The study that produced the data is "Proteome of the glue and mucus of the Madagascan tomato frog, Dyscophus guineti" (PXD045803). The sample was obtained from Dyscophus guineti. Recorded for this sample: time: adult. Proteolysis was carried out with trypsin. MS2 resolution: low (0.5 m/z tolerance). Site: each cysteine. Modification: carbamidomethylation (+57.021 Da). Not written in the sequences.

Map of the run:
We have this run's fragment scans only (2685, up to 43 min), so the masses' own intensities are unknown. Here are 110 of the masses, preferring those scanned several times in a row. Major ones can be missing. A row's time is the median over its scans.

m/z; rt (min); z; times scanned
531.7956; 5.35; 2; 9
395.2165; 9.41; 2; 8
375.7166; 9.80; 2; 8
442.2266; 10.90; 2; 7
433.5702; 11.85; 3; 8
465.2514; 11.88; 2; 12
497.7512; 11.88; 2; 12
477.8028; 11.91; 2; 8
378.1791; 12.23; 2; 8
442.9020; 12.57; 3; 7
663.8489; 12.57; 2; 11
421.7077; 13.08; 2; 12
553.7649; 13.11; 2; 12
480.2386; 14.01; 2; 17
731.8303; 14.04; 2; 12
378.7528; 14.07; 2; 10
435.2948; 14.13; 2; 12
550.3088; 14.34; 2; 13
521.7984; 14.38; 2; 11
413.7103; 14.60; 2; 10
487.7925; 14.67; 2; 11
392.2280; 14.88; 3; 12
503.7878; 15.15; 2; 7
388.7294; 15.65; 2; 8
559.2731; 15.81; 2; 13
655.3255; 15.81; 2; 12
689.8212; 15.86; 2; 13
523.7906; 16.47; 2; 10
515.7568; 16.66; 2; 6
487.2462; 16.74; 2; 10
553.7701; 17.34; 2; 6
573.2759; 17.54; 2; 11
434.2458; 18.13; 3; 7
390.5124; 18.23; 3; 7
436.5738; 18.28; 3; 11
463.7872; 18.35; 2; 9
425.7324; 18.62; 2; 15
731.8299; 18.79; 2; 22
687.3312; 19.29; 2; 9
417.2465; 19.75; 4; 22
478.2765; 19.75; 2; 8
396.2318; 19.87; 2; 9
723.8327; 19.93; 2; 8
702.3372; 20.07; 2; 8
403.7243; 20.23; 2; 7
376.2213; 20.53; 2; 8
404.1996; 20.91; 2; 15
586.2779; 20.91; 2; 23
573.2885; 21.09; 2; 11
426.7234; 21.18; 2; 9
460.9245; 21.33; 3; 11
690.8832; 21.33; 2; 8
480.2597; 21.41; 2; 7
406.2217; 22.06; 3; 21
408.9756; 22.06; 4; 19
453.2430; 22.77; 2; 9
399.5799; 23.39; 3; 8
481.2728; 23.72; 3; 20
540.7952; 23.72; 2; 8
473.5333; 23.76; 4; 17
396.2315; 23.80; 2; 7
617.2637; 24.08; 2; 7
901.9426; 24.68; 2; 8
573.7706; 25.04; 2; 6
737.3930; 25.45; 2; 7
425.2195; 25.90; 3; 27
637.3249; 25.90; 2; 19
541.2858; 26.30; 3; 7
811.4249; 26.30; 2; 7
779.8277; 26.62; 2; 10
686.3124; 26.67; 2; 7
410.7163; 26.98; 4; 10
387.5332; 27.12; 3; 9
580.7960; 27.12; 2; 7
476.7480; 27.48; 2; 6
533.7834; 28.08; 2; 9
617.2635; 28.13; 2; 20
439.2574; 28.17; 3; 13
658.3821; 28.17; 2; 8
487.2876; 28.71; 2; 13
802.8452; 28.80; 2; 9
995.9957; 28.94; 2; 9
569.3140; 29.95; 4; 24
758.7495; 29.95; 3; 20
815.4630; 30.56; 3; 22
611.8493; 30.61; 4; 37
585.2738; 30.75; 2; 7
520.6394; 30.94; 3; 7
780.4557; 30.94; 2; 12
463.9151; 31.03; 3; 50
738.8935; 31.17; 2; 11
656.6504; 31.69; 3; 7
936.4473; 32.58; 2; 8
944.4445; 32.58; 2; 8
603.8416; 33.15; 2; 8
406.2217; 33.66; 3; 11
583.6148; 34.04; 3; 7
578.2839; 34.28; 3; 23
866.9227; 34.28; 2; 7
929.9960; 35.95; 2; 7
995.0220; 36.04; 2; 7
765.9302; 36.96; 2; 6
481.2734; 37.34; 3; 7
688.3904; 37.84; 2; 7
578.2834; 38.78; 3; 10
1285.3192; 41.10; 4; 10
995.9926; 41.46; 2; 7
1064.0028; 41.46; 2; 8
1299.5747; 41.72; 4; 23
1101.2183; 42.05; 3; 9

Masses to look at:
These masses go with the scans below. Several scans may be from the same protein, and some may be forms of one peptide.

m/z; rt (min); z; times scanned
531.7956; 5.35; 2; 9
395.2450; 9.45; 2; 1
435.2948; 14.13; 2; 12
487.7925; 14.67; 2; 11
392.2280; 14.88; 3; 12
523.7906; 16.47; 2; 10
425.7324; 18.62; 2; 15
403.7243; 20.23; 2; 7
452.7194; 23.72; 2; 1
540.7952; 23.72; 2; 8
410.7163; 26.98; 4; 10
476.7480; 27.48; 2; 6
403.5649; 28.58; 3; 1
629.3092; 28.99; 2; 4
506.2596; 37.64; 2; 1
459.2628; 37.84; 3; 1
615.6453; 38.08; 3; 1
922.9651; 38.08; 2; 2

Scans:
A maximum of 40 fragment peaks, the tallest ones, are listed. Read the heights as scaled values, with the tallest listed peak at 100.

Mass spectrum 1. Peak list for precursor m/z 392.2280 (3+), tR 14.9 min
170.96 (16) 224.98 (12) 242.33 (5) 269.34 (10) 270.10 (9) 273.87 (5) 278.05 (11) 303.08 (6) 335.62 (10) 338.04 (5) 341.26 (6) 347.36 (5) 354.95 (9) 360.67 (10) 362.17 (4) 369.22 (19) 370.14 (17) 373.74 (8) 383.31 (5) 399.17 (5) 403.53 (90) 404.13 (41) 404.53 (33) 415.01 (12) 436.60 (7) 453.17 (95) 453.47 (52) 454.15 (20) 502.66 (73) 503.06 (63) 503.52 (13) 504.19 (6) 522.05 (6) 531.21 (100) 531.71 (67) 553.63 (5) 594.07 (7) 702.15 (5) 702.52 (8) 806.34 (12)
ID: LGVVPPGHDRK [high, 99%]
Protein: PRIT domain-containing protein (A0AAU7BBB6, Dyscophus guineti)
Ion assignments: 531.21: y10^2+ | 453.17: y8^2+ | 403.53: y7^2+ | 502.66: y9^2+ | 369.22: b4 | 170.96: b2 | 806.34: y7 | 278.05: y4^2+ | 335.62: y9^3+ | 354.95: y6^2+ or y10^3+ | 436.60: b9^2+ | 303.08: y2 | 341.26: a4

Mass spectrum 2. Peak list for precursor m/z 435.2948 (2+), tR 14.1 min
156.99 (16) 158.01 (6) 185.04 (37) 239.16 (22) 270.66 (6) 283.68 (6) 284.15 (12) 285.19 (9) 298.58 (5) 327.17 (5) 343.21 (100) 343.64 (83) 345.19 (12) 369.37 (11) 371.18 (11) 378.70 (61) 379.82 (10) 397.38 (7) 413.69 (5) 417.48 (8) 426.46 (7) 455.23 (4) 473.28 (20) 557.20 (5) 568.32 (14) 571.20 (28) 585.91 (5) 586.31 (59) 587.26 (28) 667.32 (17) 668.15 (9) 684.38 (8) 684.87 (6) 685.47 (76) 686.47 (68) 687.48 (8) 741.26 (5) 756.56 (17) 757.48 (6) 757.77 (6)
ID: IAVLKPTK [high, 99%]
Protein: PRIT domain-containing protein (A0AAU7BBB6, Dyscophus guineti)
Ion assignments: 343.21: y6^2+ | 685.47: y6 | 378.70: y7^2+ | 586.31: y5 | 185.04: b2 | 587.26: y5 M+1 | 473.28: y4 | 756.56: y7 | 156.99: a2 | 568.32: y5-H2O | 345.19: y3 | 284.15: b3 | 426.46: precursor-H2O^2+ | 397.38: b4 | 757.48: y7 M+1 | 327.17: y3-H2O | 455.23: y4-H2O

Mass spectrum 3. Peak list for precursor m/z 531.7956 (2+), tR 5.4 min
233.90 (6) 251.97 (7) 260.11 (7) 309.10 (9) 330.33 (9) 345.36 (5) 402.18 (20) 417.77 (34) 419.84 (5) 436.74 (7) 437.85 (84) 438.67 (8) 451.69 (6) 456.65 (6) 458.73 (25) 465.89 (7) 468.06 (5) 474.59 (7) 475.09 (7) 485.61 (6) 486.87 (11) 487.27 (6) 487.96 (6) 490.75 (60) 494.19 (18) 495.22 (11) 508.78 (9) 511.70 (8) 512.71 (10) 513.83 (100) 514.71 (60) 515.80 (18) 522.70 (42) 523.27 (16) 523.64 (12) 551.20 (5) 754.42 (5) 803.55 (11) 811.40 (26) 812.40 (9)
ID: GGHGFIPHIK [high, 99%]
Protein: PRIT domain-containing protein (A0AAU7BBB6, Dyscophus guineti)
Ion assignments: 522.70: precursor-H2O^2+ | 811.40: y7 | 458.73: b9^2+ | 402.18: b8^2+ | 494.19: y4 | 803.55: b8 | 812.40: y7 M+1 | 309.10: b4 | 251.97: b3 | 260.11: y2 | 551.20: b6-H2O | 754.42: y6

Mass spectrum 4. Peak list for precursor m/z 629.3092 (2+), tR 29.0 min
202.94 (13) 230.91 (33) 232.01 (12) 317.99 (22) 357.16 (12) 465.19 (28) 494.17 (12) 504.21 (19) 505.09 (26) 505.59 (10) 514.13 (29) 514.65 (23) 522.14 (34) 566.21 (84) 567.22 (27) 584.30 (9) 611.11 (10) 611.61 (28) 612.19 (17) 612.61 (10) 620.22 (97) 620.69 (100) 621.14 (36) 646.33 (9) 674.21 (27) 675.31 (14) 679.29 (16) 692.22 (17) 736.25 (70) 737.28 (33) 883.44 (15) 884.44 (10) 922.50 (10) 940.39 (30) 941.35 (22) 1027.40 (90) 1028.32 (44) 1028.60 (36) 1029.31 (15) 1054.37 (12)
ID: TESGFGITFNGK [high, 99%]
Protein: PRIT domain-containing protein (A0AAU7BBB6, Dyscophus guineti)
Ion assignments: 620.69: precursor-H2O^2+ | 1027.40: y10 | 566.21: y5 | 736.25: y7 | 1028.32: y10 M+1 | 522.14: b5 | 230.91: b2 | 737.28: y7 M+1 | 940.39: y9 or b9 | 514.13: y10^2+ | 465.19: y4 | 567.22: y5 M+1 | 674.21: b7-H2O | 505.09: b5-NH3 or y10-H2O^2+ | 317.99: b3 or y3 | 504.21: b5-H2O | 692.22: b7 | 679.29: y6 | 883.44: y8 | 675.31: b7-H2O M+1 | 202.94: a2 | 494.17: a5 | 357.16: b4-H2O | 1054.37: b10 | 884.44: y8 M+1

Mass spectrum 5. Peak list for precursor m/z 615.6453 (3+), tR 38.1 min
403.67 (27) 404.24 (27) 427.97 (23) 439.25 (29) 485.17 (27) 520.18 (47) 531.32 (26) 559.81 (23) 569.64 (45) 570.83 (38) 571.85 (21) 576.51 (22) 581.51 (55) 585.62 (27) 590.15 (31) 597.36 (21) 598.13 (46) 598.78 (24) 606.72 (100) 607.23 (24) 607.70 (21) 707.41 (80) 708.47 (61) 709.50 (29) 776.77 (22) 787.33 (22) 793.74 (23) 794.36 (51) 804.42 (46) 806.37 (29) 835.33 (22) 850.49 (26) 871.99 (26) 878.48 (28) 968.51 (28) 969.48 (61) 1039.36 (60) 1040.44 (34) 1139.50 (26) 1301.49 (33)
ID: FPGTEYSWAVYNLGLK [fairly high, 90%]
Protein: PRIT domain-containing protein (A0AAU7BBB6, Dyscophus guineti)
Ion assignments: 707.41: y6 | 1039.36: b9 | 520.18: b9^2+ | 569.64: b10^2+ | 1040.44: b9 M+1 | 1301.49: b11 | 439.25: y8^2+ | 806.37: y7 | 968.51: b8 | 485.17: b8^2+ | 403.67: y7^2+ | 793.74: b14^2+

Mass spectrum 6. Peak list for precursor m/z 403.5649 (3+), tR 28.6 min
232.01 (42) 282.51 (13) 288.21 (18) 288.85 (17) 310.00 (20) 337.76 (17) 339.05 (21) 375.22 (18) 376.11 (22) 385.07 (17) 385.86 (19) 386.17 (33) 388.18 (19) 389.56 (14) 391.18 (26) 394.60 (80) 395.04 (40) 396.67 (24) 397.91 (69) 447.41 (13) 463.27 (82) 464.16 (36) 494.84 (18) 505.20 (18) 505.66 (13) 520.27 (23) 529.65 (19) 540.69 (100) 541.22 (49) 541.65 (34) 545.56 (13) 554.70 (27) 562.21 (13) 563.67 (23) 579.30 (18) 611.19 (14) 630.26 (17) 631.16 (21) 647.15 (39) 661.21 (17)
ID: KAFGWGVSTKK [high, 99%]
Protein: PRIT domain-containing protein (A0AAU7BBB6, Dyscophus guineti)
Ion assignments: 540.69: y10^2+ | 463.27: y4 | 232.01: y4^2+ | 647.15: b6 | 376.11: y3 | 310.00: y6^2+ | 505.20: y9^2+ | 562.21: y5

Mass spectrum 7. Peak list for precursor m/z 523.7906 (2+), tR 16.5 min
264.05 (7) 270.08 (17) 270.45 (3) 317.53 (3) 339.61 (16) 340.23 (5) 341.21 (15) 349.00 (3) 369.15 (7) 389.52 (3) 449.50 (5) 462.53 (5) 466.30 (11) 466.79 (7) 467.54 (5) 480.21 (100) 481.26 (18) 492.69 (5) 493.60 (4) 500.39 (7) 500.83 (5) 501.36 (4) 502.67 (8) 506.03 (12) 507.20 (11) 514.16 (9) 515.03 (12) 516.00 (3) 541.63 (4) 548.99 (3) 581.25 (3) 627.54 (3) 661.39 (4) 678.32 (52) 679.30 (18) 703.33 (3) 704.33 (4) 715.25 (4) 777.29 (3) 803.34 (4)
Compared with scan 1, this peptide measures about 128.10 Da lighter. Shared peaks include that scan's b4. Shifted by that mass, divided by the ion's charge: that scan's y7 to 678.32 (y6 here), y7^2+ to 339.61 (y6^2+ here).
ID: LGVVPPGHDR [fairly high, 90%]
Protein: PRIT domain-containing protein (A0AAU7BBB6, Dyscophus guineti)
Ion assignments: 678.32: y6 | 679.30: y6 M+1 | 270.08: b3 | 339.61: y6^2+ | 341.21: a4 | 515.03: precursor-H2O^2+ | 466.30: b5 | 369.15: b4 | 661.39: y6-NH3 | 581.25: y5 | 777.29: y7

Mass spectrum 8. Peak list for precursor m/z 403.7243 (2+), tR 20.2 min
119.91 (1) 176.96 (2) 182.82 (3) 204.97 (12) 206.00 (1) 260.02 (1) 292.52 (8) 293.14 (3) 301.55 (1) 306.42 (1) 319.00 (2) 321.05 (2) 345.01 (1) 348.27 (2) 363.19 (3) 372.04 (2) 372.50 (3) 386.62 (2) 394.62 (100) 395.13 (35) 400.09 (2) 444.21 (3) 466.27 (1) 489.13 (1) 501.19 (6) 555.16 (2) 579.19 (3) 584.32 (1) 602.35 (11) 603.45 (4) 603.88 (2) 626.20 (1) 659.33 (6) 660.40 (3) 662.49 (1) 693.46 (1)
ID: FGTGPLSK [high, 99%]
Protein: PRIT domain-containing protein (A0AAU7BBB6, Dyscophus guineti)
Ion assignments: 394.62: precursor-H2O^2+ | 204.97: b2 | 602.35: y6 | 292.52: y6-H2O^2+ | 659.33: y7 | 501.19: y5 | 603.45: y6 M+1 | 444.21: y4 | 363.19: b4

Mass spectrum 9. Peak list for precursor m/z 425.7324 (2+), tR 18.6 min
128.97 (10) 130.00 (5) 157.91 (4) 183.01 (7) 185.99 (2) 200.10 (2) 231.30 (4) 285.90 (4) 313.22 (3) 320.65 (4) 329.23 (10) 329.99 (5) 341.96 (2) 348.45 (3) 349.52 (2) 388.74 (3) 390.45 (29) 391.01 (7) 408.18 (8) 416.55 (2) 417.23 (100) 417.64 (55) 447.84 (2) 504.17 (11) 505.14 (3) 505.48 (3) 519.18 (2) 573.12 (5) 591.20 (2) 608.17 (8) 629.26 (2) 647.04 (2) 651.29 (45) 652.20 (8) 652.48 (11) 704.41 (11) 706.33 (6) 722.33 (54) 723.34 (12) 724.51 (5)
ID: KAFGWGGK [high, 99%]
Protein: PRIT domain-containing protein (A0AAU7BBB6, Dyscophus guineti)
Ion assignments: 417.64: precursor-NH3^2+ | 722.33: y7 | 651.29: y6 | 723.34: y7 M+1 | 704.41: b7 | 504.17: y5 | 329.23: b3-H2O | 128.97: y1-H2O | 652.20: y6 M+1 | 183.01: b2-NH3 | 573.12: b5-NH3 | 505.14: y5 M+1 | 200.10: b2 | 629.26: b6-H2O | 185.99: y2-H2O

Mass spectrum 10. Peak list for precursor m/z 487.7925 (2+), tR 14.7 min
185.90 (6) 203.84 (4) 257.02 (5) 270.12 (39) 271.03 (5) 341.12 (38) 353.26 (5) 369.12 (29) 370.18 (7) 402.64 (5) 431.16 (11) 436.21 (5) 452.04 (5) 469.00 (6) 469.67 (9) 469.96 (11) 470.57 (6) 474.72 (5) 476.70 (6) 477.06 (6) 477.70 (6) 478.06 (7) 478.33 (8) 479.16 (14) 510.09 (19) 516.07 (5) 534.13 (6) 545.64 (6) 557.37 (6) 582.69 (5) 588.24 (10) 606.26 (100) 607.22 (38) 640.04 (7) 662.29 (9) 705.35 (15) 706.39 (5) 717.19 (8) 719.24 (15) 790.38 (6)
ID: LGVVPPGHAK [fairly high, 90%]
Protein: PRIT domain-containing protein (A0AAU7BBB6, Dyscophus guineti)
Ion assignments: 606.26: y6 | 270.12: b3 | 341.12: a4 | 607.22: y6 M+1 | 369.12: b4 | 705.35: y7 | 431.16: y9^2+ | 588.24: y6-H2O | 370.18: b4 M+1 | 402.64: y8^2+ | 706.39: y7 M+1 | 353.26: y7^2+

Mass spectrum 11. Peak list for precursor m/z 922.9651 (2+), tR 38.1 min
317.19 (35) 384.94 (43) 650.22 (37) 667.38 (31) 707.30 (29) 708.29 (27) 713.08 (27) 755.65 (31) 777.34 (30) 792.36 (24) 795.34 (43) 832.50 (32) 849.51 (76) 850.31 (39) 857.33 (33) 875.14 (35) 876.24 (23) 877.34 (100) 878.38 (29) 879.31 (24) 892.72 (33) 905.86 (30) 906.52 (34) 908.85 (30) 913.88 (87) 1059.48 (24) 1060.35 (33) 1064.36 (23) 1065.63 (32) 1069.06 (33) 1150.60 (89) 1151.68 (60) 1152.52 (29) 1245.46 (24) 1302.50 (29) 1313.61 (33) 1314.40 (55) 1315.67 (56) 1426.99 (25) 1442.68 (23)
ID: FPGTEYSWAVYNLGLK [fairly high, 90%]
Protein: PRIT domain-containing protein (A0AAU7BBB6, Dyscophus guineti)
Ion assignments: 877.34: y8 | 1150.60: y10 | 913.88: precursor-H2O^2+ | 849.51: y15^2+ | 1151.68: y10 M+1 | 317.19: y3 | 1313.61: y11 | 707.30: y6 | 878.38: y8 M+1 | 713.08: y12-H2O^2+ | 1442.68: y12

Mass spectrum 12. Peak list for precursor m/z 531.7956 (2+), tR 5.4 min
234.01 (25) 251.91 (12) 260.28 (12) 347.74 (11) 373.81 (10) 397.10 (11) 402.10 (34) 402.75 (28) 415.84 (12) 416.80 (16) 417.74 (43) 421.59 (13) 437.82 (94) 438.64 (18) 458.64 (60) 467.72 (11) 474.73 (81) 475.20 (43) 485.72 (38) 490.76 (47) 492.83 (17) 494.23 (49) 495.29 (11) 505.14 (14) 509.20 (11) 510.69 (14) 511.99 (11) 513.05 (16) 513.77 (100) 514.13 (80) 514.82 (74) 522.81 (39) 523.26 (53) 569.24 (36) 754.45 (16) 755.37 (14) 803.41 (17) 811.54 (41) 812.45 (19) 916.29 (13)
Same precursor as scan 3 and at about the same time. The peaks in common include that scan's b8, y2, y4, y6 and y7.
ID: GGHGFIPHIK [high, 99%]
Protein: PRIT domain-containing protein (A0AAU7BBB6, Dyscophus guineti)
Ion assignments: 474.73: y8^2+ | 523.26: precursor-H2O^2+ | 494.23: y4 | 811.54: y7 | 569.24: b6 | 234.01: b3-H2O | 812.45: y7 M+1 | 803.41: b8 | 754.45: y6 | 260.28: y2 | 495.29: y4 M+1

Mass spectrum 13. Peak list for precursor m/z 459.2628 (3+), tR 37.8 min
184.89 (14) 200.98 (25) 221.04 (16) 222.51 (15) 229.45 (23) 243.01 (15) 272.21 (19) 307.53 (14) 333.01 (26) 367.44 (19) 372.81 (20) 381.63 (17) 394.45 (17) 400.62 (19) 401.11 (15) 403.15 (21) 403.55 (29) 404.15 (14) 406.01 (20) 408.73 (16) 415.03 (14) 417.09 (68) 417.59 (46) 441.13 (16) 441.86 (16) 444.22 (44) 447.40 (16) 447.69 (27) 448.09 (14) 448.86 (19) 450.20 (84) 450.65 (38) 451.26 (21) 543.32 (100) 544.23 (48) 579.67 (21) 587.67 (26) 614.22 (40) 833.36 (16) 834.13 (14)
ID: SNFINWAVIIAK [fairly high, 90%]
Protein: PRIT domain-containing protein (A0AAU7BBB6, Dyscophus guineti)
Ion assignments: 543.32: y5 | 417.09: b7^2+ | 544.23: y5 M+1 | 444.22: y4 | 614.22: y6 | 587.67: y10^2+ | 200.98: y2-NH3 | 579.67: b10^2+ | 372.81: b6-H2O^2+ | 272.21: y5^2+ | 400.62: y7^2+ | 381.63: b6^2+ | 833.36: b7 | 307.53: y6^2+ | 184.89: b2-NH3

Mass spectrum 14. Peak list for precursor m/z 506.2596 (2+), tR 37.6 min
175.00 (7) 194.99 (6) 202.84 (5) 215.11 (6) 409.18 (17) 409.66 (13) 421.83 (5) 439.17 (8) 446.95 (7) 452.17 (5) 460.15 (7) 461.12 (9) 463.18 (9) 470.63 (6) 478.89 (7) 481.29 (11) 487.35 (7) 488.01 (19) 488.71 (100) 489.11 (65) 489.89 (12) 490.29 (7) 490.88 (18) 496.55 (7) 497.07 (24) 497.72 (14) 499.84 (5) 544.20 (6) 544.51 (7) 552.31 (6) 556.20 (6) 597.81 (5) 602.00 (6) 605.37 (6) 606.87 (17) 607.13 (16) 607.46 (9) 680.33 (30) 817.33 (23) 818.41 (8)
ID: GHHQLTYR [fairly high, 90%]
Protein: PRIT domain-containing protein (A0AAU7BBB6, Dyscophus guineti)
Ion assignments: 680.33: y5 | 497.07: precursor-H2O^2+ | 817.33: y6 | 409.18: y6^2+ | 439.17: y3 | 818.41: y6 M+1 | 460.15: b4 | 175.00: y1 | 556.20: b5-NH3 | 194.99: b2 | 552.31: y4

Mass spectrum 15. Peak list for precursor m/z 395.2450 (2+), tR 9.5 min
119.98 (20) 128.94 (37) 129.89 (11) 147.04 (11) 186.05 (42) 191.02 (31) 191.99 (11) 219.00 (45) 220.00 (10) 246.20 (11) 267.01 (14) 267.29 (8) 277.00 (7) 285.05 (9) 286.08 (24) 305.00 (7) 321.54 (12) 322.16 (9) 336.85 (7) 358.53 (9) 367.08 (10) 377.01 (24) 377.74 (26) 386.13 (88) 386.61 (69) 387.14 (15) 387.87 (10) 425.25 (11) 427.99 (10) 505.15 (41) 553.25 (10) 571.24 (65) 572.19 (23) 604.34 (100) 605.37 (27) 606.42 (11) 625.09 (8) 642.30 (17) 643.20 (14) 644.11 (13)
ID: GKVSIGTK [high, 98%]
Protein: PRIT domain-containing protein (A0AAU7BBB6, Dyscophus guineti)
Ion assignments: 604.34: y6 | 386.13: precursor-H2O^2+ | 186.05: b2 | 505.15: y5 | 605.37: y6 M+1 | 147.04: y1 | 285.05: b3 | 267.29: b3-H2O | 305.00: y3

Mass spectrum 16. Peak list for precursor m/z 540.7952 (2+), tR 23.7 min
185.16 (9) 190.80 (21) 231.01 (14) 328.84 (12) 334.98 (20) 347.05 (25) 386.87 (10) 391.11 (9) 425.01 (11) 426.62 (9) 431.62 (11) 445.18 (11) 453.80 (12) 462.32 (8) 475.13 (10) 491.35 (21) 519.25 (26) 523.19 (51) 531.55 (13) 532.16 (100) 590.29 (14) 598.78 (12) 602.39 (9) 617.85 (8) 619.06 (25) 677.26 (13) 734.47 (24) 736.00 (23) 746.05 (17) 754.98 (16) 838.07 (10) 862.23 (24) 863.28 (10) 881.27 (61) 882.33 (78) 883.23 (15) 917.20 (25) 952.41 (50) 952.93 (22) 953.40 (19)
ID: KAFGWGVSTK [high, 99%]
Protein: PRIT domain-containing protein (A0AAU7BBB6, Dyscophus guineti)
Ion assignments: 881.27: y8 | 952.41: y9 | 347.05: b3 | 734.47: y7 | 491.35: y5 | 334.98: y3 | 231.01: y2-NH3 | 590.29: b5 | 531.55: precursor-H2O^2+ | 677.26: y6

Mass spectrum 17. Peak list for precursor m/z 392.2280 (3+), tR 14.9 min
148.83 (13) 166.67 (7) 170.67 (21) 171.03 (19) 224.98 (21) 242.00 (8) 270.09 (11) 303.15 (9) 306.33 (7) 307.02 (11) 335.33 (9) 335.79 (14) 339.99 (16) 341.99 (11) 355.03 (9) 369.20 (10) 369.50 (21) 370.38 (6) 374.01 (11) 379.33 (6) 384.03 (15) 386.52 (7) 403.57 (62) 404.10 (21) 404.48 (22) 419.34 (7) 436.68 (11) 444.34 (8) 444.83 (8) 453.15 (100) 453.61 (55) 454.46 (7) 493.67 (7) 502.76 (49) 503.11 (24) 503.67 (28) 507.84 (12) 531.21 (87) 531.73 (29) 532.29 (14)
The same precursor as scan 1 and at about the same time. Shared peaks include that scan's b2, b4, b9^2+, y2, y7^2+, y8^2+, y9^2+ and y10^2+.
ID: LGVVPPGHDRK [high, 99%]
Protein: PRIT domain-containing protein (A0AAU7BBB6, Dyscophus guineti)
Ion assignments: 453.15: y8^2+ | 531.21: y10^2+ | 403.57: y7^2+ | 502.76: y9^2+ | 171.03: b2 | 270.09: b3 | 436.68: b9^2+ | 369.20: b4 | 303.15: y2 | 355.03: y6^2+ | 444.34: y8-H2O^2+ | 242.00: a3 | 493.67: y9-H2O^2+ | 379.33: b8^2+

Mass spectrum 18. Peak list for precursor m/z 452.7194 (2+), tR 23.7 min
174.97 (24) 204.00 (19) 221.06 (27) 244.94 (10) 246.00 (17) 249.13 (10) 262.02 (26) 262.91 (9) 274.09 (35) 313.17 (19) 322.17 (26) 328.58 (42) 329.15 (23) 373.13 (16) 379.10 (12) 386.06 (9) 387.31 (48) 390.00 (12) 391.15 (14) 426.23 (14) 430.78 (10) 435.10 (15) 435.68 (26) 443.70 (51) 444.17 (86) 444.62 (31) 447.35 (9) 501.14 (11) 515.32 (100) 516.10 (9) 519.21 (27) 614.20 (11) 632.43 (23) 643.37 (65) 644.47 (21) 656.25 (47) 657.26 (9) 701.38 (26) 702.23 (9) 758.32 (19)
ID: TFHWEGK [fairly high, 85%]
Protein: PRIT domain-containing protein (A0AAU7BBB6, Dyscophus guineti)
Ion assignments: 443.70: precursor-H2O^2+ | 656.25: y5 | 328.58: y5^2+ | 221.06: a2 | 519.21: y4 | 701.38: b5 | 758.32: b6 | 204.00: y2 | 249.13: b2 | 386.06: b3 | 657.26: y5 M+1 | 702.23: b5 M+1

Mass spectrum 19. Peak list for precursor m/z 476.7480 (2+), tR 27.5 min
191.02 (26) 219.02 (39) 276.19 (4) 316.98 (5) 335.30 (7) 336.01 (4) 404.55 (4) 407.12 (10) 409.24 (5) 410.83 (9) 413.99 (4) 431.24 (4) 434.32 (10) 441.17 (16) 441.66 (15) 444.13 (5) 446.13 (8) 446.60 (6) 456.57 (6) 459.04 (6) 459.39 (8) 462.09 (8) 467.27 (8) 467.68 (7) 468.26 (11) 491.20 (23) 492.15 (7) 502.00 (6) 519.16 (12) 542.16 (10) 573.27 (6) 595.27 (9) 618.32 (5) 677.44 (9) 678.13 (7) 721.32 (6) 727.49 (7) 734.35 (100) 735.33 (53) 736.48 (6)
Against scan 16, this peptide measures about 128.09 Da lighter. Recurring here: that scan's y3, y5, y6 and y7. Shifted by that mass: that scan's b3 to 219.02 (b2 here), b5 to 462.09 (b4 here).
ID: AFGWGVSTK [high, 99%]
Protein: PRIT domain-containing protein (A0AAU7BBB6, Dyscophus guineti)
Ion assignments: 734.35: y7 | 735.33: y7 M+1 | 219.02: b2 | 191.02: a2 | 491.20: y5 | 441.17: y8^2+ | 519.16: b5 | 434.32: y4 | 677.44: y6 | 462.09: b4 | 492.15: y5 M+1 | 335.30: y3 | 467.68: precursor-H2O^2+ | 618.32: b6 | 444.13: b4-H2O | 276.19: b3

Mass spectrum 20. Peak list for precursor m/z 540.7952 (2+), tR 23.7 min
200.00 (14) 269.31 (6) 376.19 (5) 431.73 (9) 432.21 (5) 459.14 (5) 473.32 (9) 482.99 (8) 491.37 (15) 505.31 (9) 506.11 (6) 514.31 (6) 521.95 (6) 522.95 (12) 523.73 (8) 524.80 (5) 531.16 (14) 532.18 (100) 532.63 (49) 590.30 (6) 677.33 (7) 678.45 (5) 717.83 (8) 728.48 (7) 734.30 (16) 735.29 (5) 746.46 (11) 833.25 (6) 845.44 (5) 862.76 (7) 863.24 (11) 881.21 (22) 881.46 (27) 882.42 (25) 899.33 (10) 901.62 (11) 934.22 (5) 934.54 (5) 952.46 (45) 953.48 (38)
Same precursor as scan 16 and at about the same time. Recurring here: scan 16's b5, y5, y6, y7, y8 and y9.
ID: KAFGWGVSTK [high, 99%]
Protein: PRIT domain-containing protein (A0AAU7BBB6, Dyscophus guineti)
Ion assignments: 532.18: precursor-H2O^2+ | 532.63: precursor-NH3^2+ | 952.46: y9 | 881.46: y8 | 734.30: y7 | 491.37: y5 | 200.00: b2 | 746.46: b7 | 473.32: y5-H2O | 677.33: y6 | 728.48: b7-H2O | 590.30: b5 | 833.25: b8 | 735.29: y7 M+1 | 376.19: a4

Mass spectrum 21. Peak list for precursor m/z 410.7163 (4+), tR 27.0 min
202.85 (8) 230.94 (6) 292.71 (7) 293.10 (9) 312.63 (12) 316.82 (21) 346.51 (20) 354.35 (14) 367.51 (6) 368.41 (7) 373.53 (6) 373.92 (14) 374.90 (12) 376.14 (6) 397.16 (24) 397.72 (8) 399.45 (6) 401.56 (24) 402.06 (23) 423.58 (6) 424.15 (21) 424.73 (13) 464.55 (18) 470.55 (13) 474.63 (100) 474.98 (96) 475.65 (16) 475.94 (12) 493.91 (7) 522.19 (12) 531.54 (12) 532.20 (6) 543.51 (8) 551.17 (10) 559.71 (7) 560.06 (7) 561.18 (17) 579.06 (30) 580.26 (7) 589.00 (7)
ID: TESGFGITFN(+0.98)GKRPK [fairly high, 90%]
Protein: PRIT domain-containing protein (A0AAU7BBB6, Dyscophus guineti)
Ion assignments: 474.63: y8^2+ | 579.06: b6 | 397.16: b8^2+ | 424.15: y7^2+ | 346.51: b7^2+ | 561.18: b6-H2O | 470.55: b9^2+ or y13^3+ | 531.54: y9^2+ | 522.19: b5 or y9-H2O^2+ | 293.10: y5^2+ | 580.26: b6 M+1 | 559.71: y10^2+ | 230.94: b2

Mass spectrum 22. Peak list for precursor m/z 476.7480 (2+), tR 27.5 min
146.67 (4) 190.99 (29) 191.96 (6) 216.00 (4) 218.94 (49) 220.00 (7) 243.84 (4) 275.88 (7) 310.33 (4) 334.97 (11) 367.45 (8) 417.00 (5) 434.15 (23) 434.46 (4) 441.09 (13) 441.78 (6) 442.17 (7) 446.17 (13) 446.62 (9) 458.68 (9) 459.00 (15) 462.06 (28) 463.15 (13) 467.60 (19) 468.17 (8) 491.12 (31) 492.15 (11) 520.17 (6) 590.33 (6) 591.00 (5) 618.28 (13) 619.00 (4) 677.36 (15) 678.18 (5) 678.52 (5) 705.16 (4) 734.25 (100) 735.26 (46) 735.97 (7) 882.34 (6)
Same precursor as scan 19 and at about the same time. Shared peaks include that scan's b4, b6, y3, y4, y5, y6, y7 and y8^2+.
ID: AFGWGVSTK [high, 99%]
Protein: PRIT domain-containing protein (A0AAU7BBB6, Dyscophus guineti)
Ion assignments: 734.25: y7 | 218.94: b2 | 735.26: y7 M+1 | 491.12: y5 | 190.99: a2 | 462.06: b4 | 434.15: y4 | 467.60: precursor-H2O^2+ | 677.36: y6 | 441.09: y8^2+ | 618.28: b6 | 492.15: y5 M+1 | 334.97: y3 | 367.45: y7^2+ | 275.88: b3 | 417.00: y4-NH3 | 678.18: y6 M+1 | 705.16: b7

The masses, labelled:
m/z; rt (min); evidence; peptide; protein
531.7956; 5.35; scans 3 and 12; GGHGFIPHIK; PRIT domain-containing protein (A0AAU7BBB6)
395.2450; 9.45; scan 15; GKVSIGTK; PRIT domain-containing protein (A0AAU7BBB6)
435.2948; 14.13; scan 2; IAVLKPTK; PRIT domain-containing protein (A0AAU7BBB6)
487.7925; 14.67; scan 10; LGVVPPGHAK; PRIT domain-containing protein (A0AAU7BBB6)
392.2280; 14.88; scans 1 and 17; LGVVPPGHDRK; PRIT domain-containing protein (A0AAU7BBB6)
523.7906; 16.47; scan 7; LGVVPPGHDR; PRIT domain-containing protein (A0AAU7BBB6)
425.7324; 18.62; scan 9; KAFGWGGK; PRIT domain-containing protein (A0AAU7BBB6)
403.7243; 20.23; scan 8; FGTGPLSK; PRIT domain-containing protein (A0AAU7BBB6)
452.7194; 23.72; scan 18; TFHWEGK; PRIT domain-containing protein (A0AAU7BBB6)
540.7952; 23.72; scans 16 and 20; KAFGWGVSTK; PRIT domain-containing protein (A0AAU7BBB6)
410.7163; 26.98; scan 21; TESGFGITFN(+0.98)GKRPK; PRIT domain-containing protein (A0AAU7BBB6)
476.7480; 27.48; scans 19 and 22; AFGWGVSTK; PRIT domain-containing protein (A0AAU7BBB6)
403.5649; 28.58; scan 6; KAFGWGVSTKK; PRIT domain-containing protein (A0AAU7BBB6)
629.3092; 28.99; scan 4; TESGFGITFNGK; PRIT domain-containing protein (A0AAU7BBB6)
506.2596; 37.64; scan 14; GHHQLTYR; PRIT domain-containing protein (A0AAU7BBB6)
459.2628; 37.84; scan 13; SNFINWAVIIAK; PRIT domain-containing protein (A0AAU7BBB6)
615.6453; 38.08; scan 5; FPGTEYSWAVYNLGLK; PRIT domain-containing protein (A0AAU7BBB6)
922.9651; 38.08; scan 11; FPGTEYSWAVYNLGLK; PRIT domain-containing protein (A0AAU7BBB6)

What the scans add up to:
- Scans 1, 2, 3, 4, 5, 6, 7, 8, 9, 10, 11, 12, 13, 14, 15, 16, 17, 18, 19, 20, 21 and 22: 17 peptides of PRIT domain-containing protein (A0AAU7BBB6, Dyscophus guineti). These scans cover residues 2959-2985, 2992-3007, 3054-3061, 3075-3095, 3104-3124, 3163-3180, 3204-3214 and 3235-3242 of its 3243 residues.